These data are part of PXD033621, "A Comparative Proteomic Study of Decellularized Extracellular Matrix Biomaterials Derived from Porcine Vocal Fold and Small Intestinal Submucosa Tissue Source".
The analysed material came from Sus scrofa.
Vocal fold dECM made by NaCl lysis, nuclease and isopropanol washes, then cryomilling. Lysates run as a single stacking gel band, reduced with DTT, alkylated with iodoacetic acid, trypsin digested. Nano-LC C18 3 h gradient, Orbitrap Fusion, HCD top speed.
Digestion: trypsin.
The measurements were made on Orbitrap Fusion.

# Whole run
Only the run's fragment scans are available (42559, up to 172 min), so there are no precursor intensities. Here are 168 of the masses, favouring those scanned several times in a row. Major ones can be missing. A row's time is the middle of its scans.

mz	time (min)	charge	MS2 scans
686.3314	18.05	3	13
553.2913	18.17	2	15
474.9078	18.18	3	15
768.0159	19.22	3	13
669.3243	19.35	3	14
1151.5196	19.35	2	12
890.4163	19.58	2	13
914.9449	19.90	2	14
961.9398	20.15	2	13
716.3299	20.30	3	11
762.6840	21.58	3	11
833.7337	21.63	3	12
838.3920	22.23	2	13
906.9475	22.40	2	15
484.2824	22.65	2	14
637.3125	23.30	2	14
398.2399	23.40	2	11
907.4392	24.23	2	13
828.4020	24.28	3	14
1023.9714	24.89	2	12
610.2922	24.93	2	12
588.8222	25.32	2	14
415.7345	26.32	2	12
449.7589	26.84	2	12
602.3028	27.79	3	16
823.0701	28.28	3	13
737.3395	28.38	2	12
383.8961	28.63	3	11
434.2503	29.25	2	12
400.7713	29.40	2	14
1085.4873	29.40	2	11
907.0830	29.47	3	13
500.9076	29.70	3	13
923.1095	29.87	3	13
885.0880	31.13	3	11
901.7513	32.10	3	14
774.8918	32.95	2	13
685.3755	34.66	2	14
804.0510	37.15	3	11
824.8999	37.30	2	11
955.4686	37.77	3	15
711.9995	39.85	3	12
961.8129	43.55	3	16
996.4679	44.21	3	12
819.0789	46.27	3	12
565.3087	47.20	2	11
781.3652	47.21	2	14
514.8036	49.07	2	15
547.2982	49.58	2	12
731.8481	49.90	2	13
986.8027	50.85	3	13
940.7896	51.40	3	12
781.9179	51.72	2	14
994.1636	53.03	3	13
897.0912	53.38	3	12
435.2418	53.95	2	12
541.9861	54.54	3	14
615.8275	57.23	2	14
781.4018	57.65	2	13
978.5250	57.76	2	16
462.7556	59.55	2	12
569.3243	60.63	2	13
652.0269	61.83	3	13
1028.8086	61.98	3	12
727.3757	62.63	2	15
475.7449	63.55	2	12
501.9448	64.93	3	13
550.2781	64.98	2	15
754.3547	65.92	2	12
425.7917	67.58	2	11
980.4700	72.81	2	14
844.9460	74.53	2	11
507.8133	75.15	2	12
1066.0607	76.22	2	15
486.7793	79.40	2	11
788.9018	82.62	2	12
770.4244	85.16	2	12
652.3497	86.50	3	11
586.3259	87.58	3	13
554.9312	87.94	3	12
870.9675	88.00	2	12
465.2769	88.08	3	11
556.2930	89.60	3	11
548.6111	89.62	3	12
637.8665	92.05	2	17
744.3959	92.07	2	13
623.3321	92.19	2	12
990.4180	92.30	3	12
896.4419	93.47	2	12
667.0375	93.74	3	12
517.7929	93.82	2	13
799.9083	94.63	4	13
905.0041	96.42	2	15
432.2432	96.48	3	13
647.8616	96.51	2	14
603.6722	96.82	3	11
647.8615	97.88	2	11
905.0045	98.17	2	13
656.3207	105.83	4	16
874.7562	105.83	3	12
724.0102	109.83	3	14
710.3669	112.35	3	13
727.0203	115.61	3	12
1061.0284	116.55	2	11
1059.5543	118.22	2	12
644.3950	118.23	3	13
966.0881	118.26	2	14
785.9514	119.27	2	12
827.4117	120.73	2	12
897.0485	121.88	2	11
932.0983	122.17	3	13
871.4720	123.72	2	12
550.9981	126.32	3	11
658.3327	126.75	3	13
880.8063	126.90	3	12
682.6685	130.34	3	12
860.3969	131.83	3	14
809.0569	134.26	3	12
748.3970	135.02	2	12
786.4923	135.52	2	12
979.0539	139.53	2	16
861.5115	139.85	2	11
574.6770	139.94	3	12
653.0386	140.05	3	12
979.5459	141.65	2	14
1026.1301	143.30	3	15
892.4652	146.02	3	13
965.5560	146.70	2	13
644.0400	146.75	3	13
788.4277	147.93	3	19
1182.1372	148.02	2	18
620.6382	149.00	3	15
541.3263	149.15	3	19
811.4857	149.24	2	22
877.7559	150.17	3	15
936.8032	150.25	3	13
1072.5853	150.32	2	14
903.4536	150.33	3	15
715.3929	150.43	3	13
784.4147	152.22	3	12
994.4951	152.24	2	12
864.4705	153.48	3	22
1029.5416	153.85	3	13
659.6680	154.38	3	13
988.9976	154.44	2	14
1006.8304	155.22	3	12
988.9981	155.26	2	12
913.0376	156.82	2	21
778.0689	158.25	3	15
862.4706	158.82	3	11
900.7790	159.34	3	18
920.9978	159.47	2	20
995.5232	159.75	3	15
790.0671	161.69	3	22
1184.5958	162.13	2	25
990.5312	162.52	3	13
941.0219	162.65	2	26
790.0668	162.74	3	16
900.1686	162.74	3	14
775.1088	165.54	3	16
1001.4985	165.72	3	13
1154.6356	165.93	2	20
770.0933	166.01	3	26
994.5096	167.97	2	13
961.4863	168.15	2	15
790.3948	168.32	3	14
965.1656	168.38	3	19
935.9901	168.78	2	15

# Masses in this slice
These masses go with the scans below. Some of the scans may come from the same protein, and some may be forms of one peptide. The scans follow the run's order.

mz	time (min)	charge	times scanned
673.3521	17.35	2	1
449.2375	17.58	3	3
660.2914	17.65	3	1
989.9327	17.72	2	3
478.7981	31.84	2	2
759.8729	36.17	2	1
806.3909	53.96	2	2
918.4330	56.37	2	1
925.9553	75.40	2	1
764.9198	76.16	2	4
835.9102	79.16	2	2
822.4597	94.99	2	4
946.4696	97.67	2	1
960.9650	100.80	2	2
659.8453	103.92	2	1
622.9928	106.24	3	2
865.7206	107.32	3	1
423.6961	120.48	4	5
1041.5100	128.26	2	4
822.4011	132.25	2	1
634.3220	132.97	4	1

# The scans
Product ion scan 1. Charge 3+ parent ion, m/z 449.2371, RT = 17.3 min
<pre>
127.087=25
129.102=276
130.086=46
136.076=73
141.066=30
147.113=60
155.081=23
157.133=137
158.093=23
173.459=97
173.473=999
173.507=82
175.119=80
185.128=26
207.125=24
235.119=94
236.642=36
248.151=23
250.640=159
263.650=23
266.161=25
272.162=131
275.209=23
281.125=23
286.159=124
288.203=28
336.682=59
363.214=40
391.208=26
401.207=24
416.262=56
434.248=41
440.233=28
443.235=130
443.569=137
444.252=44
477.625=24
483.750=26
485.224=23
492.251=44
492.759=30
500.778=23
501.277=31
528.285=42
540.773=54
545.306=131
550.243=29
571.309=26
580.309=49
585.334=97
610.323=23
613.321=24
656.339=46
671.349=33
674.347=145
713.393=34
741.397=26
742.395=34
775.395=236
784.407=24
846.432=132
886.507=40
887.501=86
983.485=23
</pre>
Likeliest peptide: HKPHATEEQLR
P(correct): 0.99
Alternative assignments: n/a
From: Albumin (ALB, P08835)
Peak assignments:
<pre>
127.087=25 = none
129.102=276 = none
130.086=46 = none
136.076=73 = none
141.066=30 = none
147.113=60 = none
155.081=23 = none
157.133=137 = none
158.093=23 = y1-17
173.459=97 = none
173.473=999 = none
173.507=82 = none
175.119=80 = y1
185.128=26 = none
207.125=24 = none
235.119=94 = none
236.642=36 = none
248.151=23 = b2-18
250.640=159 = b4^2
263.650=23 = none
266.161=25 = b2
272.162=131 = none
275.209=23 = none
281.125=23 = none
286.159=124 = b5^2
288.203=28 = y2
336.682=59 = b6^2
363.214=40 = b3
391.208=26 = none
401.207=24 = b7^2
416.262=56 = y3
434.248=41 = none
440.233=28 = none
443.235=130 = prec-18^3
443.569=137 = prec-18^3 isotope
444.252=44 = none
477.625=24 = none
483.750=26 = none
485.224=23 = none
492.251=44 = y8^2
492.759=30 = none
500.778=23 = none
501.277=31 = none
528.285=42 = none
540.773=54 = y9^2
545.306=131 = y4
550.243=29 = none
571.309=26 = b5
580.309=49 = none
585.334=97 = none
610.323=23 = none
613.321=24 = none
656.339=46 = y5-18
671.349=33 = none
674.347=145 = y5
713.393=34 = none
741.397=26 = none
742.395=34 = none
775.395=236 = y6
784.407=24 = none
846.432=132 = y7
886.507=40 = none
887.501=86 = none
983.485=23 = y8
</pre>

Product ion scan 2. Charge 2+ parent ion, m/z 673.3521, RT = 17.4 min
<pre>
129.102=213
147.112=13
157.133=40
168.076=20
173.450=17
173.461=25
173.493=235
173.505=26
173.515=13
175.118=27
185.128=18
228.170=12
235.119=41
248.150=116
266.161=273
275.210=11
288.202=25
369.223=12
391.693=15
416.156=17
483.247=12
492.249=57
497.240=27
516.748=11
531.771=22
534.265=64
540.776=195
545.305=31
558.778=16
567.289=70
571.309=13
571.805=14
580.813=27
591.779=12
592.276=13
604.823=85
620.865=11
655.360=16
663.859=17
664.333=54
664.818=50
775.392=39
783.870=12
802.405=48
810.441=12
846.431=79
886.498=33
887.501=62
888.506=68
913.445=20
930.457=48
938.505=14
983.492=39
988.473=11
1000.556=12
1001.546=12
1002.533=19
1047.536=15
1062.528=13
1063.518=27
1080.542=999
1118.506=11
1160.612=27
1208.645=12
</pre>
The same neutral mass as scan 1, at another charge and at about the same time. The peaks in common include scan 1's y1, y2, y4, y6, y7, y8, y8^2 and y9^2.
Likeliest peptide: HKPHATEEQLR
P(correct): 0.99
Alternative assignments: n/a
From: Albumin (ALB, P08835)
Peak assignments:
<pre>
129.102=213 = none
147.112=13 = none
157.133=40 = none
168.076=20 = none
173.450=17 = none
173.461=25 = none
173.493=235 = none
173.505=26 = none
173.515=13 = none
175.118=27 = y1
185.128=18 = none
228.170=12 = none
235.119=41 = int. PH
248.150=116 = b2-18
266.161=273 = b2
275.210=11 = none
288.202=25 = y2
369.223=12 = none
391.693=15 = none
416.156=17 = none
483.247=12 = b4-17
492.249=57 = y8^2
497.240=27 = none
516.748=11 = none
531.771=22 = y9-18^2
534.265=64 = none
540.776=195 = y9^2
545.305=31 = y4
558.778=16 = none
567.289=70 = none
571.309=13 = b5
571.805=14 = none
580.813=27 = none
591.779=12 = none
592.276=13 = none
604.823=85 = y10^2
620.865=11 = none
655.360=16 = none
663.859=17 = none
664.333=54 = none
664.818=50 = none
775.392=39 = y6
783.870=12 = none
802.405=48 = none
810.441=12 = none
846.431=79 = y7
886.498=33 = none
887.501=62 = none
888.506=68 = none
913.445=20 = none
930.457=48 = none
938.505=14 = none
983.492=39 = y8
988.473=11 = none
1000.556=12 = none
1001.546=12 = none
1002.533=19 = none
1047.536=15 = none
1062.528=13 = y9-18
1063.518=27 = y9-17
1080.542=999 = y9
1118.506=11 = none
1160.612=27 = none
1208.645=12 = y10
</pre>

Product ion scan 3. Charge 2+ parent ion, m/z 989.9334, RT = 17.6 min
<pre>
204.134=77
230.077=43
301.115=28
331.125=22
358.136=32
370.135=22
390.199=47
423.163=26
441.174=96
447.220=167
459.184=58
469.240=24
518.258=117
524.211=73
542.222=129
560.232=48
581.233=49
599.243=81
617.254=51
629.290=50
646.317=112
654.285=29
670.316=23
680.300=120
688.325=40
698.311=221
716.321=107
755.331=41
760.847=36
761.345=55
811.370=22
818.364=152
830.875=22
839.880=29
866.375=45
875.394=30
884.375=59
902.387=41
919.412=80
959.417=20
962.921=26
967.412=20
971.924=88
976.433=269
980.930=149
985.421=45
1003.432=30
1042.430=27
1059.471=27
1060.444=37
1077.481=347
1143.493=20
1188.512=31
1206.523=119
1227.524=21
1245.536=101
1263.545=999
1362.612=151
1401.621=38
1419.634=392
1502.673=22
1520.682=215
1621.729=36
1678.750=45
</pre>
Likeliest peptide: GGDAGTTGVGETGTGDQAGGEGK
P(correct): 0.99
Alternative assignments: n/a
From: Myozenin-1 (MYOZ1, Q4PS85)
Peak assignments:
<pre>
204.134=77 = y2
230.077=43 = b3
301.115=28 = b4
331.125=22 = int. GTGD
358.136=32 = b5
370.135=22 = none
390.199=47 = y4
423.163=26 = none
441.174=96 = b6-18
447.220=167 = y5
459.184=58 = b6
469.240=24 = none
518.258=117 = y6
524.211=73 = none
542.222=129 = b7-18
560.232=48 = b7
581.233=49 = none
599.243=81 = b8-18
617.254=51 = b8
629.290=50 = y7-17
646.317=112 = y7
654.285=29 = none
670.316=23 = none
680.300=120 = none
688.325=40 = a9
698.311=221 = b9-18
716.321=107 = b9
755.331=41 = b10-18
760.847=36 = y17^2
761.345=55 = y8
811.370=22 = y18^2
818.364=152 = y9
830.875=22 = y19-18^2
839.880=29 = y19^2
866.375=45 = none
875.394=30 = y20^2
884.375=59 = b11-18
902.387=41 = b11
919.412=80 = y10
959.417=20 = none
962.921=26 = none
967.412=20 = none
971.924=88 = none
976.433=269 = y11
980.930=149 = prec-18^2
985.421=45 = b12-18
1003.432=30 = b12
1042.430=27 = none
1059.471=27 = y12-18
1060.444=37 = none
1077.481=347 = y12
1143.493=20 = b14-18
1188.512=31 = y13-18
1206.523=119 = y13
1227.524=21 = none
1245.536=101 = y14-18
1263.545=999 = y14
1362.612=151 = y15
1401.621=38 = y16-18
1419.634=392 = y16
1502.673=22 = y17-18
1520.682=215 = y17
1621.729=36 = y18
1678.750=45 = y19
</pre>

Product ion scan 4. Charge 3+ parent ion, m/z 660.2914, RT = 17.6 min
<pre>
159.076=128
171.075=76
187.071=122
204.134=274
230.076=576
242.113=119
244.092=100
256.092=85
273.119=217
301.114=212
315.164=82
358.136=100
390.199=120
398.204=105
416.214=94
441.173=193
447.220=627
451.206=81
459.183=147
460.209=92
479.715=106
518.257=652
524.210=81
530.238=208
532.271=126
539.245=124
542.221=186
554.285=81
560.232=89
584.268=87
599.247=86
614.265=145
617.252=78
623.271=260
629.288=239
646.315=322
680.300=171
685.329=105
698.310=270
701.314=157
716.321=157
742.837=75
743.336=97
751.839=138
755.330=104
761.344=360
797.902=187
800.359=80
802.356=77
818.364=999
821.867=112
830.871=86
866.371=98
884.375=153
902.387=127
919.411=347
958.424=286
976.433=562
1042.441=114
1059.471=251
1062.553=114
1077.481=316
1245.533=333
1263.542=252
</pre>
The same neutral mass as scan 3, in a different charge state and at about the same time. Shared peaks include scan 3's y6, y7, y8, y9, y10, y11, y12 and y14.
Likeliest peptide: GGDAGTTGVGETGTGDQAGGEGK
P(correct): 0.99
Alternative assignments: n/a
From: Myozenin-1 (MYOZ1, Q4PS85)
Peak assignments:
<pre>
159.076=128 = int. GT
171.075=76 = none
187.071=122 = int. DA
204.134=274 = y2
230.076=576 = b3
242.113=119 = none
244.092=100 = int. DQ
256.092=85 = none
273.119=217 = a4
301.114=212 = b4
315.164=82 = y3-18
358.136=100 = b5
390.199=120 = y4
398.204=105 = none
416.214=94 = none
441.173=193 = b6-18
447.220=627 = y5
451.206=81 = y10-18^2
459.183=147 = b6
460.209=92 = y10^2
479.715=106 = y11-18^2
518.257=652 = y6
524.210=81 = none
530.238=208 = y12-18^2
532.271=126 = none
539.245=124 = y12^2
542.221=186 = b7-18
554.285=81 = none
560.232=89 = b7
584.268=87 = none
599.247=86 = b8-18
614.265=145 = none
617.252=78 = b8
623.271=260 = y14-18^2
629.288=239 = y7-17
646.315=322 = y7
680.300=171 = none
685.329=105 = none
698.310=270 = b9-18
701.314=157 = y16-18^2
716.321=157 = b9
742.837=75 = none
743.336=97 = y8-18
751.839=138 = y17-18^2
755.330=104 = b10-18
761.344=360 = y8
797.902=187 = none
800.359=80 = y9-18
802.356=77 = y18-18^2
818.364=999 = y9
821.867=112 = none
830.871=86 = y19-18^2
866.371=98 = none
884.375=153 = b11-18
902.387=127 = b11
919.411=347 = y10
958.424=286 = y11-18
976.433=562 = y11
1042.441=114 = b13-18
1059.471=251 = y12-18
1062.553=114 = none
1077.481=316 = y12
1245.533=333 = y14-18
1263.542=252 = y14
</pre>

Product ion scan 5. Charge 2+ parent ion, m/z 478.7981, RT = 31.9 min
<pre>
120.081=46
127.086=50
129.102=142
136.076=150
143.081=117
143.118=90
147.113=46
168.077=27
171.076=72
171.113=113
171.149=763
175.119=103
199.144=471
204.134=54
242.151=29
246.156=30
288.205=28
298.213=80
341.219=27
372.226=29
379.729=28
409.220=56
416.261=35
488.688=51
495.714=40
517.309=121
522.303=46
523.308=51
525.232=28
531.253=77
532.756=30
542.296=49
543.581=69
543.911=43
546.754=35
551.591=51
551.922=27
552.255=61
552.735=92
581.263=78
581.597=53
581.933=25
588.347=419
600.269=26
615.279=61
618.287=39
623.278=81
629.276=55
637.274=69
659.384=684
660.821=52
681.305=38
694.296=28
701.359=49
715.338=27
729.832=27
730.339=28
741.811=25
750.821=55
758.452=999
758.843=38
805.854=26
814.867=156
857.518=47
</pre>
Likeliest peptide: VVVAATQLR
P(correct): 0.99
Alternative assignments: n/a
From: Reticulon (A0A8D0SBD3)
Peak assignments:
<pre>
120.081=46 = none
127.086=50 = none
129.102=142 = none
136.076=150 = none
143.081=117 = int. AA
143.118=90 = int. VA-28
147.113=46 = none
168.077=27 = none
171.076=72 = none
171.113=113 = int. VA
171.149=763 = a2
175.119=103 = y1
199.144=471 = b2
204.134=54 = none
242.151=29 = int. QL
246.156=30 = none
288.205=28 = y2
298.213=80 = b3
341.219=27 = int. VVAA
372.226=29 = none
379.729=28 = y7^2
409.220=56 = none
416.261=35 = y3
488.688=51 = none
495.714=40 = none
517.309=121 = y4
522.303=46 = none
523.308=51 = none
525.232=28 = none
531.253=77 = none
532.756=30 = none
542.296=49 = none
543.581=69 = none
543.911=43 = none
546.754=35 = none
551.591=51 = none
551.922=27 = none
552.255=61 = none
552.735=92 = none
581.263=78 = none
581.597=53 = none
581.933=25 = none
588.347=419 = y5
600.269=26 = none
615.279=61 = none
618.287=39 = none
623.278=81 = none
629.276=55 = none
637.274=69 = none
659.384=684 = y6
660.821=52 = none
681.305=38 = none
694.296=28 = none
701.359=49 = none
715.338=27 = none
729.832=27 = none
730.339=28 = none
741.811=25 = none
750.821=55 = none
758.452=999 = y7
758.843=38 = none
805.854=26 = none
814.867=156 = none
857.518=47 = y8
</pre>

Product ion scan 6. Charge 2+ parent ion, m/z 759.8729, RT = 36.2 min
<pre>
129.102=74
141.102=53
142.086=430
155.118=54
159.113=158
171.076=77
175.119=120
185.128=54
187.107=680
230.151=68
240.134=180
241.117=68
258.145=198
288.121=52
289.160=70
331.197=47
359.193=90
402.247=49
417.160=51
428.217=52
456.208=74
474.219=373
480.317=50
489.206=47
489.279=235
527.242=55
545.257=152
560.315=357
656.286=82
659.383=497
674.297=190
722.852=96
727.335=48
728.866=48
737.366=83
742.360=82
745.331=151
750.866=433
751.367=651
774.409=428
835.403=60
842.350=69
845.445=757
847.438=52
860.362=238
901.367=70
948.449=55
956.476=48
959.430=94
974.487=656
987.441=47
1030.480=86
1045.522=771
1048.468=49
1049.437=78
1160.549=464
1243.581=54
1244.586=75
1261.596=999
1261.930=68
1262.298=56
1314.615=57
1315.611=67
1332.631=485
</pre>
Likeliest peptide: K[+58.0055]ATDAEADVASLNR
P(correct): 0.75
Alternative assignments: n/a
From: Tropomyosin alpha-1 chain (TPM1, P42639), if the peptide is right
Peak assignments:
<pre>
129.102=74 = none
141.102=53 = none
142.086=430 = none
155.118=54 = none
159.113=158 = a1
171.076=77 = none
175.119=120 = y1
185.128=54 = none
187.107=680 = none
230.151=68 = a2
240.134=180 = b2-18
241.117=68 = b2-17
258.145=198 = b2
288.121=52 = int. ATD
289.160=70 = y2
331.197=47 = a3
359.193=90 = b3
402.247=49 = y3
417.160=51 = int. TDAE
428.217=52 = none
456.208=74 = b4-18
474.219=373 = b4
480.317=50 = none
489.206=47 = none
489.279=235 = y4
527.242=55 = b5-18
545.257=152 = b5
560.315=357 = y5
656.286=82 = b6-18
659.383=497 = y6
674.297=190 = b6
722.852=96 = none
727.335=48 = none
728.866=48 = none
737.366=83 = none
742.360=82 = none
745.331=151 = b7
750.866=433 = prec-18^2
751.367=651 = prec-17^2
774.409=428 = y7
835.403=60 = none
842.350=69 = b8-18
845.445=757 = y8
847.438=52 = none
860.362=238 = b8
901.367=70 = none
948.449=55 = none
956.476=48 = y9-18
959.430=94 = b9
974.487=656 = y9
987.441=47 = none
1030.480=86 = b10
1045.522=771 = y10
1048.468=49 = none
1049.437=78 = none
1160.549=464 = y11
1243.581=54 = y12-18
1244.586=75 = y12-17
1261.596=999 = y12
1261.930=68 = none
1262.298=56 = none
1314.615=57 = y13-18
1315.611=67 = y13-17
1332.631=485 = y13
</pre>

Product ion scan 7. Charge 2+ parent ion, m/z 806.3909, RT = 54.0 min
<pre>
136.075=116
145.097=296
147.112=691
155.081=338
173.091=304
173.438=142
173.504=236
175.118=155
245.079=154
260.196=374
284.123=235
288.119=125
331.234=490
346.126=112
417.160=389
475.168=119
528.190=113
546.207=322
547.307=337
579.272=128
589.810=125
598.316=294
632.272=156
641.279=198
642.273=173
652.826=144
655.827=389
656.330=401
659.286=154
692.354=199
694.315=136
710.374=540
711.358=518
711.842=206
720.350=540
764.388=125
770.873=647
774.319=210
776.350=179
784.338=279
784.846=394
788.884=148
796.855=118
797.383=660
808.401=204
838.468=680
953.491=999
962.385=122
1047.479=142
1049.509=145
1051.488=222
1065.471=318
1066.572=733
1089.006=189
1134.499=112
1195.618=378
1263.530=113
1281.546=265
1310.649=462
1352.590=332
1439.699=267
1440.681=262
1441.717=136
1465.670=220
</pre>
Likeliest peptide: ATEDELDKYSEALK
P(correct): 0.99
Alternative assignments: n/a
From: a variant or close relative of Tropomyosin alpha-1 chain (TPM1, P42639)
Peak assignments:
<pre>
136.075=116 = immonium Y
145.097=296 = a2
147.112=691 = y1
155.081=338 = b2-18
173.091=304 = b2
173.438=142 = none
173.504=236 = none
175.118=155 = none
245.079=154 = int. ED
260.196=374 = y2
284.123=235 = b3-18
288.119=125 = int. SEA
331.234=490 = y3
346.126=112 = int. TED
417.160=389 = b4
475.168=119 = int. TEDE
528.190=113 = b5-18
546.207=322 = b5
547.307=337 = y5
579.272=128 = none
589.810=125 = none
598.316=294 = y10^2
632.272=156 = b11-18^2
641.279=198 = b11^2
642.273=173 = none
652.826=144 = none
655.827=389 = y11^2
656.330=401 = y11^2 isotope
659.286=154 = b6
692.354=199 = y6-18
694.315=136 = none
710.374=540 = y6
711.358=518 = none
711.842=206 = y12-17^2
720.350=540 = y12^2
764.388=125 = none
770.873=647 = y13^2
774.319=210 = b7
776.350=179 = none
784.338=279 = none
784.846=394 = none
788.884=148 = none
796.855=118 = none
797.383=660 = prec-18^2
808.401=204 = none
838.468=680 = y7
953.491=999 = y8
962.385=122 = none
1047.479=142 = none
1049.509=145 = none
1051.488=222 = none
1065.471=318 = b9
1066.572=733 = y9
1089.006=189 = none
1134.499=112 = b10-18
1195.618=378 = y10
1263.530=113 = b11-18
1281.546=265 = b11
1310.649=462 = y11
1352.590=332 = b12
1439.699=267 = y12
1440.681=262 = none
1441.717=136 = none
1465.670=220 = b13
</pre>

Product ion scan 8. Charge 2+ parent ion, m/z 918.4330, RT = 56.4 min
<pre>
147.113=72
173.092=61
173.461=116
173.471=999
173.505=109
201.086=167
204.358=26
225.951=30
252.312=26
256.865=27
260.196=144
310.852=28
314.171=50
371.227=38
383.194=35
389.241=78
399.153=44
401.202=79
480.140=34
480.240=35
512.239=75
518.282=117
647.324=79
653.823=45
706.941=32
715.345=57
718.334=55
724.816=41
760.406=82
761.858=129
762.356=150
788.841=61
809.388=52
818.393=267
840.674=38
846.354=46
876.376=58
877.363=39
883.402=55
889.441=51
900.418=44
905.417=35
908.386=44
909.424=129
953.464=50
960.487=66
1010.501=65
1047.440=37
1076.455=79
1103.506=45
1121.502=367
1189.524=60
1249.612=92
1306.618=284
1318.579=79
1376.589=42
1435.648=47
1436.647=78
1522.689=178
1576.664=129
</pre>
Likeliest peptide: AELSEGKC[+58.0055]AELEEELK
P(correct): 0.99
Alternative assignments: n/a
From: Tropomyosin alpha-1 chain (TPM1, P42639)
Peak assignments:
<pre>
147.113=72 = y1
173.092=61 = a2
173.461=116 = none
173.471=999 = none
173.505=109 = none
201.086=167 = b2
204.358=26 = none
225.951=30 = none
252.312=26 = none
256.865=27 = none
260.196=144 = y2
310.852=28 = none
314.171=50 = b3
371.227=38 = y3-18
383.194=35 = b4-18
389.241=78 = y3
399.153=44 = none
401.202=79 = b4
480.140=34 = none
480.240=35 = none
512.239=75 = b5-18
518.282=117 = y4
647.324=79 = y5
653.823=45 = none
706.941=32 = none
715.345=57 = none
718.334=55 = y12^2
724.816=41 = none
760.406=82 = y6
761.858=129 = y13^2
762.356=150 = y13^2 isotope
788.841=61 = b14^2
809.388=52 = y14-18^2
818.393=267 = y14^2
840.674=38 = none
846.354=46 = none
876.376=58 = b8
877.363=39 = none
883.402=55 = none
889.441=51 = y7
900.418=44 = none
905.417=35 = none
908.386=44 = none
909.424=129 = prec-18^2
953.464=50 = none
960.487=66 = y8
1010.501=65 = none
1047.440=37 = none
1076.455=79 = b10
1103.506=45 = none
1121.502=367 = y9
1189.524=60 = none
1249.612=92 = none
1306.618=284 = y11
1318.579=79 = b12
1376.589=42 = none
1435.648=47 = y12
1436.647=78 = y12 isotope
1522.689=178 = y13
1576.664=129 = b14
</pre>

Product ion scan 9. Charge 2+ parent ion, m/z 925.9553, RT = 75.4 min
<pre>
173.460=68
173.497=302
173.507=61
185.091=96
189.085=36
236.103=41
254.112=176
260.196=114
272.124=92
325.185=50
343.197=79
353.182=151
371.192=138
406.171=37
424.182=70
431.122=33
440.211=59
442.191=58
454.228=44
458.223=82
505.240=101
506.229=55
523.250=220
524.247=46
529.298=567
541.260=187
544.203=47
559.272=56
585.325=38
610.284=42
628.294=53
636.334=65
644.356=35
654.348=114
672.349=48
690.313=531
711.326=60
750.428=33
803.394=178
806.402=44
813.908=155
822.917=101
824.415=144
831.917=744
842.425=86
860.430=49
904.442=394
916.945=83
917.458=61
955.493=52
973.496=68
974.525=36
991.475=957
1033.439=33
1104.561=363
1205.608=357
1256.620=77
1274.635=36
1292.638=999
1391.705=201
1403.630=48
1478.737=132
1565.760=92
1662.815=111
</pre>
Likeliest peptide: STPSSVSTLSTIC[+58.0055]PGDLK
P(correct): 0.99
Alternative assignments: n/a
From: PDZ and LIM domain protein 3 (PDLIM3, Q6QGC0)
Peak assignments:
<pre>
173.460=68 = none
173.497=302 = none
173.507=61 = none
185.091=96 = int. PS
189.085=36 = b2
236.103=41 = none
254.112=176 = int. PSS-18
260.196=114 = y2
272.124=92 = int. PSS
325.185=50 = none
343.197=79 = none
353.182=151 = none
371.192=138 = int. PSSV
406.171=37 = none
424.182=70 = none
431.122=33 = int. C[+58.0055]PGD
440.211=59 = none
442.191=58 = b5-18
454.228=44 = none
458.223=82 = int. PSSVS
505.240=101 = none
506.229=55 = none
523.250=220 = none
524.247=46 = none
529.298=567 = y5
541.260=187 = b6-18
544.203=47 = none
559.272=56 = b6
585.325=38 = none
610.284=42 = none
628.294=53 = b7-18
636.334=65 = none
644.356=35 = none
654.348=114 = none
672.349=48 = none
690.313=531 = y6
711.326=60 = none
750.428=33 = none
803.394=178 = y7
806.402=44 = none
813.908=155 = none
822.917=101 = y16-18^2
824.415=144 = none
831.917=744 = y16^2
842.425=86 = b9-18
860.430=49 = b9
904.442=394 = y8
916.945=83 = prec-18^2
917.458=61 = none
955.493=52 = none
973.496=68 = none
974.525=36 = none
991.475=957 = y9
1033.439=33 = none
1104.561=363 = y10
1205.608=357 = y11
1256.620=77 = none
1274.635=36 = y12-18
1292.638=999 = y12
1391.705=201 = y13
1403.630=48 = none
1478.737=132 = y14
1565.760=92 = y15
1662.815=111 = y16
</pre>

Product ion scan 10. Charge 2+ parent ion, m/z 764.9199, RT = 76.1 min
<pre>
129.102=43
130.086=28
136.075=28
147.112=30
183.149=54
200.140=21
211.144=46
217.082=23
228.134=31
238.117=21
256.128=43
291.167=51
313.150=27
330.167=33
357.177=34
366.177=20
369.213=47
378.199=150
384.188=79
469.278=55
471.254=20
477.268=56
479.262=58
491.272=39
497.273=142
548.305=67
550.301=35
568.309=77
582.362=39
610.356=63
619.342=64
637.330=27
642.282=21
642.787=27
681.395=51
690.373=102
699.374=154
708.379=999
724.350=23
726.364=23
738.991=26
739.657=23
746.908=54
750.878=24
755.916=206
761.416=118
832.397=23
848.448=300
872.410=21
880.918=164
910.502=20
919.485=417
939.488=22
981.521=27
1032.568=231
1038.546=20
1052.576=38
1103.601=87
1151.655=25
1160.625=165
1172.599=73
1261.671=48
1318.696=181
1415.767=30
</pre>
Likeliest peptide: IPGTGALASAAAAVSGSK
P(correct): 0.99
Alternative assignments: n/a
From: Reticulon (A0A8D0SBD3)
Peak assignments:
<pre>
129.102=43 = y1-18
130.086=28 = y1-17
136.075=28 = none
147.112=30 = y1
183.149=54 = a2
200.140=21 = none
211.144=46 = b2
217.082=23 = none
228.134=31 = none
238.117=21 = int. PGT-18
256.128=43 = int. PGT
291.167=51 = y3
313.150=27 = int. PGTG
330.167=33 = none
357.177=34 = none
366.177=20 = none
369.213=47 = b4
378.199=150 = y4
384.188=79 = int. PGTGA
469.278=55 = a6
471.254=20 = none
477.268=56 = y5
479.262=58 = b6-18
491.272=39 = none
497.273=142 = b6
548.305=67 = y6
550.301=35 = none
568.309=77 = none
582.362=39 = a7
610.356=63 = b7
619.342=64 = y7
637.330=27 = none
642.282=21 = none
642.787=27 = none
681.395=51 = b8
690.373=102 = y8
699.374=154 = y17-18^2
708.379=999 = y17^2
724.350=23 = none
726.364=23 = none
738.991=26 = none
739.657=23 = none
746.908=54 = none
750.878=24 = none
755.916=206 = prec-18^2
761.416=118 = y9
832.397=23 = none
848.448=300 = y10
872.410=21 = none
880.918=164 = none
910.502=20 = b11
919.485=417 = y11
939.488=22 = none
981.521=27 = none
1032.568=231 = y12
1038.546=20 = none
1052.576=38 = b13
1103.601=87 = y13
1151.655=25 = none
1160.625=165 = y14
1172.599=73 = none
1261.671=48 = y15
1318.696=181 = y16
1415.767=30 = none
</pre>

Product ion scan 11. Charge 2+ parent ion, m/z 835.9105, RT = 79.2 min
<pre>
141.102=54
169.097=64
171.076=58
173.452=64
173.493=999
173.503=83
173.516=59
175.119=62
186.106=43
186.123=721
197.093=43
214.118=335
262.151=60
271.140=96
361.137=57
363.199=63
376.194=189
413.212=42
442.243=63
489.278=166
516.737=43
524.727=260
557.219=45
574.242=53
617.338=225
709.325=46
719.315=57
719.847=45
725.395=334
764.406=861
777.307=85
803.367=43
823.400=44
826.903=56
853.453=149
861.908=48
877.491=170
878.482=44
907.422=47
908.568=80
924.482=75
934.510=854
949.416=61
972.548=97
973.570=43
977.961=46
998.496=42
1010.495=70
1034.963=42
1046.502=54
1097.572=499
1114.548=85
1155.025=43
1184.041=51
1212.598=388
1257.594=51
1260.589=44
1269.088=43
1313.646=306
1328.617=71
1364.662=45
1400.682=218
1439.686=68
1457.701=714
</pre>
Likeliest peptide: NVGSTDYGIFQINSR
P(correct): 0.99
Alternative assignments: n/a
From: Lysozyme C-2 (P12068)
Peak assignments:
<pre>
141.102=54 = none
169.097=64 = none
171.076=58 = none
173.452=64 = none
173.493=999 = none
173.503=83 = none
173.516=59 = none
175.119=62 = y1
186.106=43 = none
186.123=721 = a2
197.093=43 = b2-17
214.118=335 = b2
262.151=60 = y2
271.140=96 = b3
361.137=57 = int. GSTD
363.199=63 = none
376.194=189 = y3
413.212=42 = none
442.243=63 = none
489.278=166 = y4
516.737=43 = none
524.727=260 = none
557.219=45 = b6-17
574.242=53 = b6
617.338=225 = y5
709.325=46 = none
719.315=57 = none
719.847=45 = none
725.395=334 = none
764.406=861 = y6
777.307=85 = b8-17
803.367=43 = none
823.400=44 = none
826.903=56 = prec-18^2
853.453=149 = none
861.908=48 = none
877.491=170 = y7
878.482=44 = none
907.422=47 = b9
908.568=80 = none
924.482=75 = none
934.510=854 = y8
949.416=61 = none
972.548=97 = none
973.570=43 = none
977.961=46 = none
998.496=42 = none
1010.495=70 = none
1034.963=42 = none
1046.502=54 = none
1097.572=499 = y9
1114.548=85 = none
1155.025=43 = none
1184.041=51 = none
1212.598=388 = y10
1257.594=51 = none
1260.589=44 = none
1269.088=43 = none
1313.646=306 = y11
1328.617=71 = none
1364.662=45 = none
1400.682=218 = y12
1439.686=68 = y13-18
1457.701=714 = y13
</pre>

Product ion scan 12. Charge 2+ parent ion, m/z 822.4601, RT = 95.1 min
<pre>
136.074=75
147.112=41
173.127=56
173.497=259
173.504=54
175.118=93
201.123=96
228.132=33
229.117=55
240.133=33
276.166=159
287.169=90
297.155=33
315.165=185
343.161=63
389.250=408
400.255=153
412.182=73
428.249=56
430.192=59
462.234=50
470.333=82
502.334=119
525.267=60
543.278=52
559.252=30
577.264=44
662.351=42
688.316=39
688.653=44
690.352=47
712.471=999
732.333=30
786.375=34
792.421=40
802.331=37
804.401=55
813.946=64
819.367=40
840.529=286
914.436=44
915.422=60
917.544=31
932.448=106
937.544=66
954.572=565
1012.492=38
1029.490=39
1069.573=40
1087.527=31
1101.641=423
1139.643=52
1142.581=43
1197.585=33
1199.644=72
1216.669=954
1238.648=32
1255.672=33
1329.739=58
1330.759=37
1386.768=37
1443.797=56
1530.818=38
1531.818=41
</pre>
Likeliest peptide: LSGGIDFNQPLIITR
P(correct): 0.99
Alternative assignments: n/a
From: PDZ and LIM domain protein 3 (PDLIM3, Q6QGC0)
Peak assignments:
<pre>
136.074=75 = none
147.112=41 = none
173.127=56 = a2
173.497=259 = none
173.504=54 = none
175.118=93 = y1
201.123=96 = b2
228.132=33 = int. GGI
229.117=55 = int. ID
240.133=33 = b3-18
276.166=159 = y2
287.169=90 = a4
297.155=33 = b4-18
315.165=185 = b4
343.161=63 = int. GGID
389.250=408 = y3
400.255=153 = a5
412.182=73 = none
428.249=56 = b5
430.192=59 = none
462.234=50 = none
470.333=82 = none
502.334=119 = y4
525.267=60 = b6-18
543.278=52 = b6
559.252=30 = none
577.264=44 = none
662.351=42 = a7
688.316=39 = none
688.653=44 = none
690.352=47 = b7
712.471=999 = y6
732.333=30 = none
786.375=34 = b8-18
792.421=40 = none
802.331=37 = none
804.401=55 = none
813.946=64 = prec-17^2
819.367=40 = none
840.529=286 = y7
914.436=44 = b9-18
915.422=60 = b9-17
917.544=31 = none
932.448=106 = b9
937.544=66 = y8-17
954.572=565 = y8
1012.492=38 = none
1029.490=39 = b10
1069.573=40 = none
1087.527=31 = none
1101.641=423 = y9
1139.643=52 = none
1142.581=43 = b11
1197.585=33 = none
1199.644=72 = y10-17
1216.669=954 = y10
1238.648=32 = b12-17
1255.672=33 = b12
1329.739=58 = y11
1330.759=37 = none
1386.768=37 = y12
1443.797=56 = y13
1530.818=38 = y14
1531.818=41 = y14 isotope
</pre>

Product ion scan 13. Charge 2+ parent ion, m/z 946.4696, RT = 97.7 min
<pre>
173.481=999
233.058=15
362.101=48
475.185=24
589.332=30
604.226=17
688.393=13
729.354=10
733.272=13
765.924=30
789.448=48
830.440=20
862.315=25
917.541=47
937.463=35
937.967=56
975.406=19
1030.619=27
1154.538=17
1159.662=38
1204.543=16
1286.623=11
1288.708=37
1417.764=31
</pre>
Likeliest peptide: C[+58.0055]AELEEELKTVTNNLK
P(correct): 0.99
Alternative assignments: n/a
From: Tropomyosin alpha-1 chain (TPM1, P42639)
Peak assignments:
<pre>
173.481=999 = none
233.058=15 = b2
362.101=48 = b3
475.185=24 = b4
589.332=30 = y5
604.226=17 = b5
688.393=13 = y6
729.354=10 = none
733.272=13 = b6
765.924=30 = y13^2
789.448=48 = y7
830.440=20 = y14^2
862.315=25 = b7
917.541=47 = y8
937.463=35 = prec-18^2
937.967=56 = prec-17^2
975.406=19 = b8
1030.619=27 = y9
1154.538=17 = none
1159.662=38 = y10
1204.543=16 = b10
1286.623=11 = none
1288.708=37 = y11
1417.764=31 = y12
</pre>

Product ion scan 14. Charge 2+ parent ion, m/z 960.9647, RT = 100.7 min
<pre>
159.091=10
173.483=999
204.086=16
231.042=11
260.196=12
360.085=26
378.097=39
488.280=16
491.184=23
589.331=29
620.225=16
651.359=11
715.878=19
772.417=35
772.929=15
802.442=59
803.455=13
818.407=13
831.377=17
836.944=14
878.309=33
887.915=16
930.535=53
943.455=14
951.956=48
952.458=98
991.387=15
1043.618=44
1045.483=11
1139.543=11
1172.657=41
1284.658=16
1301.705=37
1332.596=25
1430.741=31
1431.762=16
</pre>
Likeliest peptide: C[+58.0055]SELEEELKNVTNNLK
P(correct): 0.99
Alternative assignments: n/a
From: a variant or close relative of Tropomyosin alpha-1 chain (TPM1, P42639)
Peak assignments:
<pre>
159.091=10 = none
173.483=999 = none
204.086=16 = none
231.042=11 = b2-18
260.196=12 = y2
360.085=26 = b3-18
378.097=39 = b3
488.280=16 = y4
491.184=23 = b4
589.331=29 = y5
620.225=16 = b5
651.359=11 = y11^2
715.878=19 = y12^2
772.417=35 = y13^2
772.929=15 = none
802.442=59 = y7
803.455=13 = none
818.407=13 = none
831.377=17 = b14^2
836.944=14 = y14^2
878.309=33 = b7
887.915=16 = b15^2
930.535=53 = y8
943.455=14 = none
951.956=48 = prec-18^2
952.458=98 = prec-17^2
991.387=15 = b8
1043.618=44 = y9
1045.483=11 = none
1139.543=11 = none
1172.657=41 = y10
1284.658=16 = y11-17
1301.705=37 = y11
1332.596=25 = b11
1430.741=31 = y12
1431.762=16 = none
</pre>

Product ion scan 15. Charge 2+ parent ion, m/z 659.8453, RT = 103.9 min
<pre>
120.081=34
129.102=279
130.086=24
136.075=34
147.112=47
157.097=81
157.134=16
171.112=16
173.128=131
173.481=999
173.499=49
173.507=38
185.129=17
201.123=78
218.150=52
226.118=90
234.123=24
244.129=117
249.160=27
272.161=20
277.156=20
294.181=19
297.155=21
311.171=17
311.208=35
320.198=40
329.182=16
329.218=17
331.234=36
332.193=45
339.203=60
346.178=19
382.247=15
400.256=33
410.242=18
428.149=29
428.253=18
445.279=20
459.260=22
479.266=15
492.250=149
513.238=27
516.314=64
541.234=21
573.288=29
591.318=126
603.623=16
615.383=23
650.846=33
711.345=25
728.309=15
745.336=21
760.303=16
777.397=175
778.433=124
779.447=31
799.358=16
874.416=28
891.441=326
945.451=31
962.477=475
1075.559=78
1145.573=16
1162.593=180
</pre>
Likeliest peptide: GVSLANWVC[+58.0055]LAK
P(correct): 0.99
Alternative assignments: n/a
From: Lysozyme C-2 (P12068)
Peak assignments:
<pre>
120.081=34 = none
129.102=279 = a2
130.086=24 = y1-17
136.075=34 = none
147.112=47 = y1
157.097=81 = b2
157.134=16 = int. LA-28
171.112=16 = none
173.128=131 = none
173.481=999 = none
173.499=49 = none
173.507=38 = none
185.129=17 = int. LA
201.123=78 = y2-17
218.150=52 = y2
226.118=90 = b3-18
234.123=24 = none
244.129=117 = b3
249.160=27 = none
272.161=20 = int. SLA
277.156=20 = none
294.181=19 = none
297.155=21 = none
311.171=17 = none
311.208=35 = none
320.198=40 = none
329.182=16 = none
329.218=17 = none
331.234=36 = y3
332.193=45 = none
339.203=60 = b4-18
346.178=19 = none
382.247=15 = none
400.256=33 = a5
410.242=18 = b5-18
428.149=29 = none
428.253=18 = b5
445.279=20 = none
459.260=22 = none
479.266=15 = none
492.250=149 = y4
513.238=27 = none
516.314=64 = none
541.234=21 = none
573.288=29 = y10-17^2
591.318=126 = y5
603.623=16 = none
615.383=23 = none
650.846=33 = prec-18^2
711.345=25 = b7-17
728.309=15 = none
745.336=21 = none
760.303=16 = none
777.397=175 = y6
778.433=124 = none
779.447=31 = none
799.358=16 = none
874.416=28 = y7-17
891.441=326 = y7
945.451=31 = y8-17
962.477=475 = y8
1075.559=78 = y9
1145.573=16 = y10-17
1162.593=180 = y10
</pre>

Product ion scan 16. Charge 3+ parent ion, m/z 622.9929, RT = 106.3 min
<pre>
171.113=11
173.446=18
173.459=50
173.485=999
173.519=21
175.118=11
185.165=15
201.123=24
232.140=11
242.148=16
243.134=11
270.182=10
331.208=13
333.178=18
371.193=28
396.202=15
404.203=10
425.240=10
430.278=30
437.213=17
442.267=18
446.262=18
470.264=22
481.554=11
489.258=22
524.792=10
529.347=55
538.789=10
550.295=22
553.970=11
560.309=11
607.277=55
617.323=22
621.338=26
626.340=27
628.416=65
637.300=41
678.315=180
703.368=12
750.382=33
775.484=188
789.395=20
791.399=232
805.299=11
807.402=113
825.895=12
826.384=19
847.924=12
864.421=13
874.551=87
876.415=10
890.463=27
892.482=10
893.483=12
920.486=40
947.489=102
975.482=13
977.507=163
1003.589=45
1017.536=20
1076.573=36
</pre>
Likeliest peptide: none found

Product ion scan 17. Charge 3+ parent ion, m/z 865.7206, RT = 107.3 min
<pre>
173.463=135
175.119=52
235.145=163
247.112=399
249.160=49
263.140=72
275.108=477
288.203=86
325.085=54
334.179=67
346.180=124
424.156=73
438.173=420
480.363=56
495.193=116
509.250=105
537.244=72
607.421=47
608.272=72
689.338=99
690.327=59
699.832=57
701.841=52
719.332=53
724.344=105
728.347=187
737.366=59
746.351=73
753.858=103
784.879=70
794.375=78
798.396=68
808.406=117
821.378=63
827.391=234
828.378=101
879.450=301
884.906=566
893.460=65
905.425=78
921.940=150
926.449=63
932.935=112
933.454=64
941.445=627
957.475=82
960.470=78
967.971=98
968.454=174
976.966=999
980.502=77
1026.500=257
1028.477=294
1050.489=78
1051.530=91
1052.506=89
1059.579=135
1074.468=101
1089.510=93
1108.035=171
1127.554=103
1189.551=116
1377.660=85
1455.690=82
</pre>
Likeliest peptide: C[+58.0055]YLVSC[+58.0055]PHKENC[+58.0055]QPKQMGSIR
P(correct): 0.30
Alternative assignments: n/a
From: Dyslexia-associated protein KIAA0319 homolog (A0A8D1H5I8), if the peptide is right
Peak assignments:
<pre>
173.463=135 = none
175.119=52 = y1
235.145=163 = none
247.112=399 = none
249.160=49 = none
263.140=72 = none
275.108=477 = none
288.203=86 = y2
325.085=54 = b2
334.179=67 = none
346.180=124 = y6^2
424.156=73 = none
438.173=420 = b3
480.363=56 = none
495.193=116 = none
509.250=105 = none
537.244=72 = b4
607.421=47 = none
608.272=72 = none
689.338=99 = none
690.327=59 = none
699.832=57 = none
701.841=52 = none
719.332=53 = none
724.344=105 = none
728.347=187 = none
737.366=59 = none
746.351=73 = none
753.858=103 = none
784.879=70 = none
794.375=78 = none
798.396=68 = none
808.406=117 = none
821.378=63 = none
827.391=234 = none
828.378=101 = none
879.450=301 = none
884.906=566 = none
893.460=65 = none
905.425=78 = none
921.940=150 = none
926.449=63 = none
932.935=112 = none
933.454=64 = none
941.445=627 = none
957.475=82 = none
960.470=78 = none
967.971=98 = none
968.454=174 = none
976.966=999 = none
980.502=77 = none
1026.500=257 = none
1028.477=294 = none
1050.489=78 = none
1051.530=91 = none
1052.506=89 = none
1059.579=135 = none
1074.468=101 = none
1089.510=93 = none
1108.035=171 = none
1127.554=103 = none
1189.551=116 = none
1377.660=85 = none
1455.690=82 = none
</pre>

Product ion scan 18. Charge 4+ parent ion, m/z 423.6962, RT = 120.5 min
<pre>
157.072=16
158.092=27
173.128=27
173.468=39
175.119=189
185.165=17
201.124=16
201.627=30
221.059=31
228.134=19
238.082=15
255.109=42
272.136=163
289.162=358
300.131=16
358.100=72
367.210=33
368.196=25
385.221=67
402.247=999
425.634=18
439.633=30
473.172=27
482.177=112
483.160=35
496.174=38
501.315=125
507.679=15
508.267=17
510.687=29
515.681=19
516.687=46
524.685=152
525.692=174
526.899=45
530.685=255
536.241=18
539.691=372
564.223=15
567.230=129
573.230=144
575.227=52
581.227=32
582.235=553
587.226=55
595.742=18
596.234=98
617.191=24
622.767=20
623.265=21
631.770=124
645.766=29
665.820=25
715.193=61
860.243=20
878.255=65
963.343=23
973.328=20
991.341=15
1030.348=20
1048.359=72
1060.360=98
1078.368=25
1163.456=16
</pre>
Likeliest peptide: LSC[+58.0055]AEDYLSLVLNR and a calcium ion in place of two protons (+37.947 Da), position not fixed by the fragments
P(correct): 0.90
Alternative assignments: n/a
From: Albumin (ALB, P08835)
Peak assignments:
<pre>
157.072=16 = none
158.092=27 = y1-17
173.128=27 = a2
173.468=39 = none
175.119=189 = y1
185.165=17 = none
201.124=16 = b2
201.627=30 = y3^2
221.059=31 = none
228.134=19 = int. LN
238.082=15 = none
255.109=42 = none
272.136=163 = y2-17
289.162=358 = y2
300.131=16 = none
358.100=72 = none
367.210=33 = none
368.196=25 = none
385.221=67 = y3-17
402.247=999 = y3
425.634=18 = none
439.633=30 = none
473.172=27 = none
482.177=112 = none
483.160=35 = none
496.174=38 = none
501.315=125 = y4
507.679=15 = none
508.267=17 = none
510.687=29 = none
515.681=19 = none
516.687=46 = none
524.685=152 = none
525.692=174 = none
526.899=45 = none
530.685=255 = none
536.241=18 = none
539.691=372 = none
564.223=15 = none
567.230=129 = none
573.230=144 = none
575.227=52 = none
581.227=32 = none
582.235=553 = none
587.226=55 = none
595.742=18 = none
596.234=98 = none
617.191=24 = none
622.767=20 = none
623.265=21 = none
631.770=124 = none
645.766=29 = none
665.820=25 = y11^2
715.193=61 = b6
860.243=20 = b7-18
878.255=65 = b7
963.343=23 = a8
973.328=20 = b8-18
991.341=15 = b8
1030.348=20 = none
1048.359=72 = none
1060.360=98 = b9-18
1078.368=25 = b9
1163.456=16 = none
</pre>

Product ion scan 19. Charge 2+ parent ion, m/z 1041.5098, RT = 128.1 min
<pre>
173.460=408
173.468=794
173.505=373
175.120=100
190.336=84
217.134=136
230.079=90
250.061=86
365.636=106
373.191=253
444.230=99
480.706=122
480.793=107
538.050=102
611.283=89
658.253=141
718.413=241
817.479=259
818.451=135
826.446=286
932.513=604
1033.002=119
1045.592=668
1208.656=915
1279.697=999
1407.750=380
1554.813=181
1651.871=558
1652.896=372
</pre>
Likeliest peptide: GDGSNPFQAYLDVDLTLTR
P(correct): 0.99
Alternative assignments: n/a
From: Reticulon (A0A8D0SBD3)
Peak assignments:
<pre>
173.460=408 = none
173.468=794 = none
173.505=373 = none
175.120=100 = y1
190.336=84 = none
217.134=136 = none
230.079=90 = b3
250.061=86 = none
365.636=106 = none
373.191=253 = int. PFQ
444.230=99 = none
480.706=122 = none
480.793=107 = none
538.050=102 = none
611.283=89 = none
658.253=141 = b7-17
718.413=241 = y6
817.479=259 = y7
818.451=135 = none
826.446=286 = y14^2
932.513=604 = y8
1033.002=119 = prec-17^2
1045.592=668 = y9
1208.656=915 = y10
1279.697=999 = y11
1407.750=380 = y12
1554.813=181 = y13
1651.871=558 = y14
1652.896=372 = none
</pre>

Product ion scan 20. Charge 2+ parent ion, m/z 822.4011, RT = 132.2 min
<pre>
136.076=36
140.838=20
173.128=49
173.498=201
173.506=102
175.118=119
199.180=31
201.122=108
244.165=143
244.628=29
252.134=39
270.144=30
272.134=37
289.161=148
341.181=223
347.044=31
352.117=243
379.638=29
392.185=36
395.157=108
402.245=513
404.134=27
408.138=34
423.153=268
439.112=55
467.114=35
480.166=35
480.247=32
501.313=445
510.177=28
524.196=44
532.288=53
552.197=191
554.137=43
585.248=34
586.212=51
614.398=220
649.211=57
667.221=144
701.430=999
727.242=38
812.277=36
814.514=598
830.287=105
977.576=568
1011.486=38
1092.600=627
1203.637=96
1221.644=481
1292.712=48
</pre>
Against scan 18, the neutral mass is about 47.97 Da lighter. The peaks in common include scan 18's b2, y1, y2, y3 and y4. Shifted by that mass: scan 18's b6 to 667.221, b7 to 830.287.
Likeliest peptide: LSC[+47.9847]AEDYLSLVLNR
P(correct): 0.90
Alternative assignments: n/a
From: Albumin (ALB, P08835)
Peak assignments:
<pre>
136.076=36 = immonium Y
140.838=20 = none
173.128=49 = a2
173.498=201 = none
173.506=102 = none
175.118=119 = y1
199.180=31 = none
201.122=108 = b2
244.165=143 = none
244.628=29 = none
252.134=39 = none
270.144=30 = none
272.134=37 = y2-17
289.161=148 = y2
341.181=223 = none
347.044=31 = none
352.117=243 = b3
379.638=29 = none
392.185=36 = none
395.157=108 = a4
402.245=513 = y3
404.134=27 = none
408.138=34 = int. EDY
423.153=268 = b4
439.112=55 = int. SC[+47.9847]AE
467.114=35 = none
480.166=35 = none
480.247=32 = none
501.313=445 = y4
510.177=28 = none
524.196=44 = none
532.288=53 = none
552.197=191 = b5
554.137=43 = none
585.248=34 = none
586.212=51 = none
614.398=220 = y5
649.211=57 = b6-18
667.221=144 = b6
701.430=999 = y6
727.242=38 = none
812.277=36 = b7-18
814.514=598 = y7
830.287=105 = b7
977.576=568 = y8
1011.486=38 = none
1092.600=627 = y9
1203.637=96 = y10-18
1221.644=481 = y10
1292.712=48 = none
</pre>

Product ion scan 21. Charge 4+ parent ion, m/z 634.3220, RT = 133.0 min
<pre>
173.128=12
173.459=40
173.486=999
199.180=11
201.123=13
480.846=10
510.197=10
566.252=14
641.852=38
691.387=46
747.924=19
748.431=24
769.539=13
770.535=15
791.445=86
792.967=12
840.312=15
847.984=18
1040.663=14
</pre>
Likeliest peptide: LSC[+58.0055]AEDYLSLVLNRLC[+58.0055]VLHEK
P(correct): 0.90
Alternative assignments: n/a
From: Albumin (ALB, P08835)
Peak assignments:
<pre>
173.128=12 = a2
173.459=40 = none
173.486=999 = none
199.180=11 = none
201.123=13 = b2
480.846=10 = none
510.197=10 = none
566.252=14 = none
641.852=38 = y10^2
691.387=46 = y11^2
747.924=19 = y12^2
748.431=24 = y12^2 isotope
769.539=13 = none
770.535=15 = none
791.445=86 = y13^2
792.967=12 = none
840.312=15 = b7
847.984=18 = y14^2
1040.663=14 = none
</pre>

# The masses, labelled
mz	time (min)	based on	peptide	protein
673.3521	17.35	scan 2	HKPHATEEQLR	ALB
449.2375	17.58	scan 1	HKPHATEEQLR	ALB
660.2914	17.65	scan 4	GGDAGTTGVGETGTGDQAGGEGK	MYOZ1
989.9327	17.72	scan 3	GGDAGTTGVGETGTGDQAGGEGK	MYOZ1
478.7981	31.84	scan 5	VVVAATQLR	Reticulon (A0A8D0SBD3)
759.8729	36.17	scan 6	K[+58.0055]ATDAEADVASLNR (uncertain)	TPM1, if the peptide is right
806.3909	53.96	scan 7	ATEDELDKYSEALK	a variant or close relative of TPM1
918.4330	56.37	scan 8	AELSEGKC[+58.0055]AELEEELK	TPM1
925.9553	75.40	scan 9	STPSSVSTLSTIC[+58.0055]PGDLK	PDLIM3
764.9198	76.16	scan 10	IPGTGALASAAAAVSGSK	Reticulon (A0A8D0SBD3)
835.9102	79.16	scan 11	NVGSTDYGIFQINSR	Lysozyme C-2 (P12068)
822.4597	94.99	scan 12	LSGGIDFNQPLIITR	PDLIM3
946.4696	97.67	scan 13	C[+58.0055]AELEEELKTVTNNLK	TPM1
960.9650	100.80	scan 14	C[+58.0055]SELEEELKNVTNNLK	a variant or close relative of TPM1
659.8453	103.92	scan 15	GVSLANWVC[+58.0055]LAK	Lysozyme C-2 (P12068)
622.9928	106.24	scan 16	unlabelled	-
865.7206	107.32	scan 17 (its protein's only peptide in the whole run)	C[+58.0055]YLVSC[+58.0055]PHKENC[+58.0055]QPKQMGSIR (only a guess)	Dyslexia-associated protein KIAA0319 homolog (A0A8D1H5I8), if the peptide is right (rests on one peptide)
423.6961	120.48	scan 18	LSC[+58.0055]AEDYLSLVLNR and a calcium ion in place of two protons (+37.947 Da), position not fixed by the fragments	ALB
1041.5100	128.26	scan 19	GDGSNPFQAYLDVDLTLTR	Reticulon (A0A8D0SBD3)
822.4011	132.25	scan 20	LSC[+47.9847]AEDYLSLVLNR	ALB
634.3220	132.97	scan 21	LSC[+58.0055]AEDYLSLVLNRLC[+58.0055]VLHEK	ALB

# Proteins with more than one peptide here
- Scans 1, 2, 18, 20 and 21: 3 peptides of Albumin (ALB, P08835). These scans cover residues 469-489 and 558-568 of its 607 residues.
- Scans 5, 10 and 19: 3 peptides of Reticulon (A0A8D0SBD3). These scans cover residues 368-386, 400-408 and 485-502 of its 506 residues.
- Scans 7, 8, 13 and 14: 4 peptides of Tropomyosin alpha-1 chain (TPM1, P42639) or of its close relatives. Scan 6 may belong here too.
- Scans 9 and 12: 2 peptides of PDZ and LIM domain protein 3 (PDLIM3, Q6QGC0). These scans cover residues 17-31 and 148-165 of its 365 residues.
- Scans 11 and 15: 2 peptides of Lysozyme C-2 (P12068). These scans cover residues 40-51 and 64-78 of its 146 residues.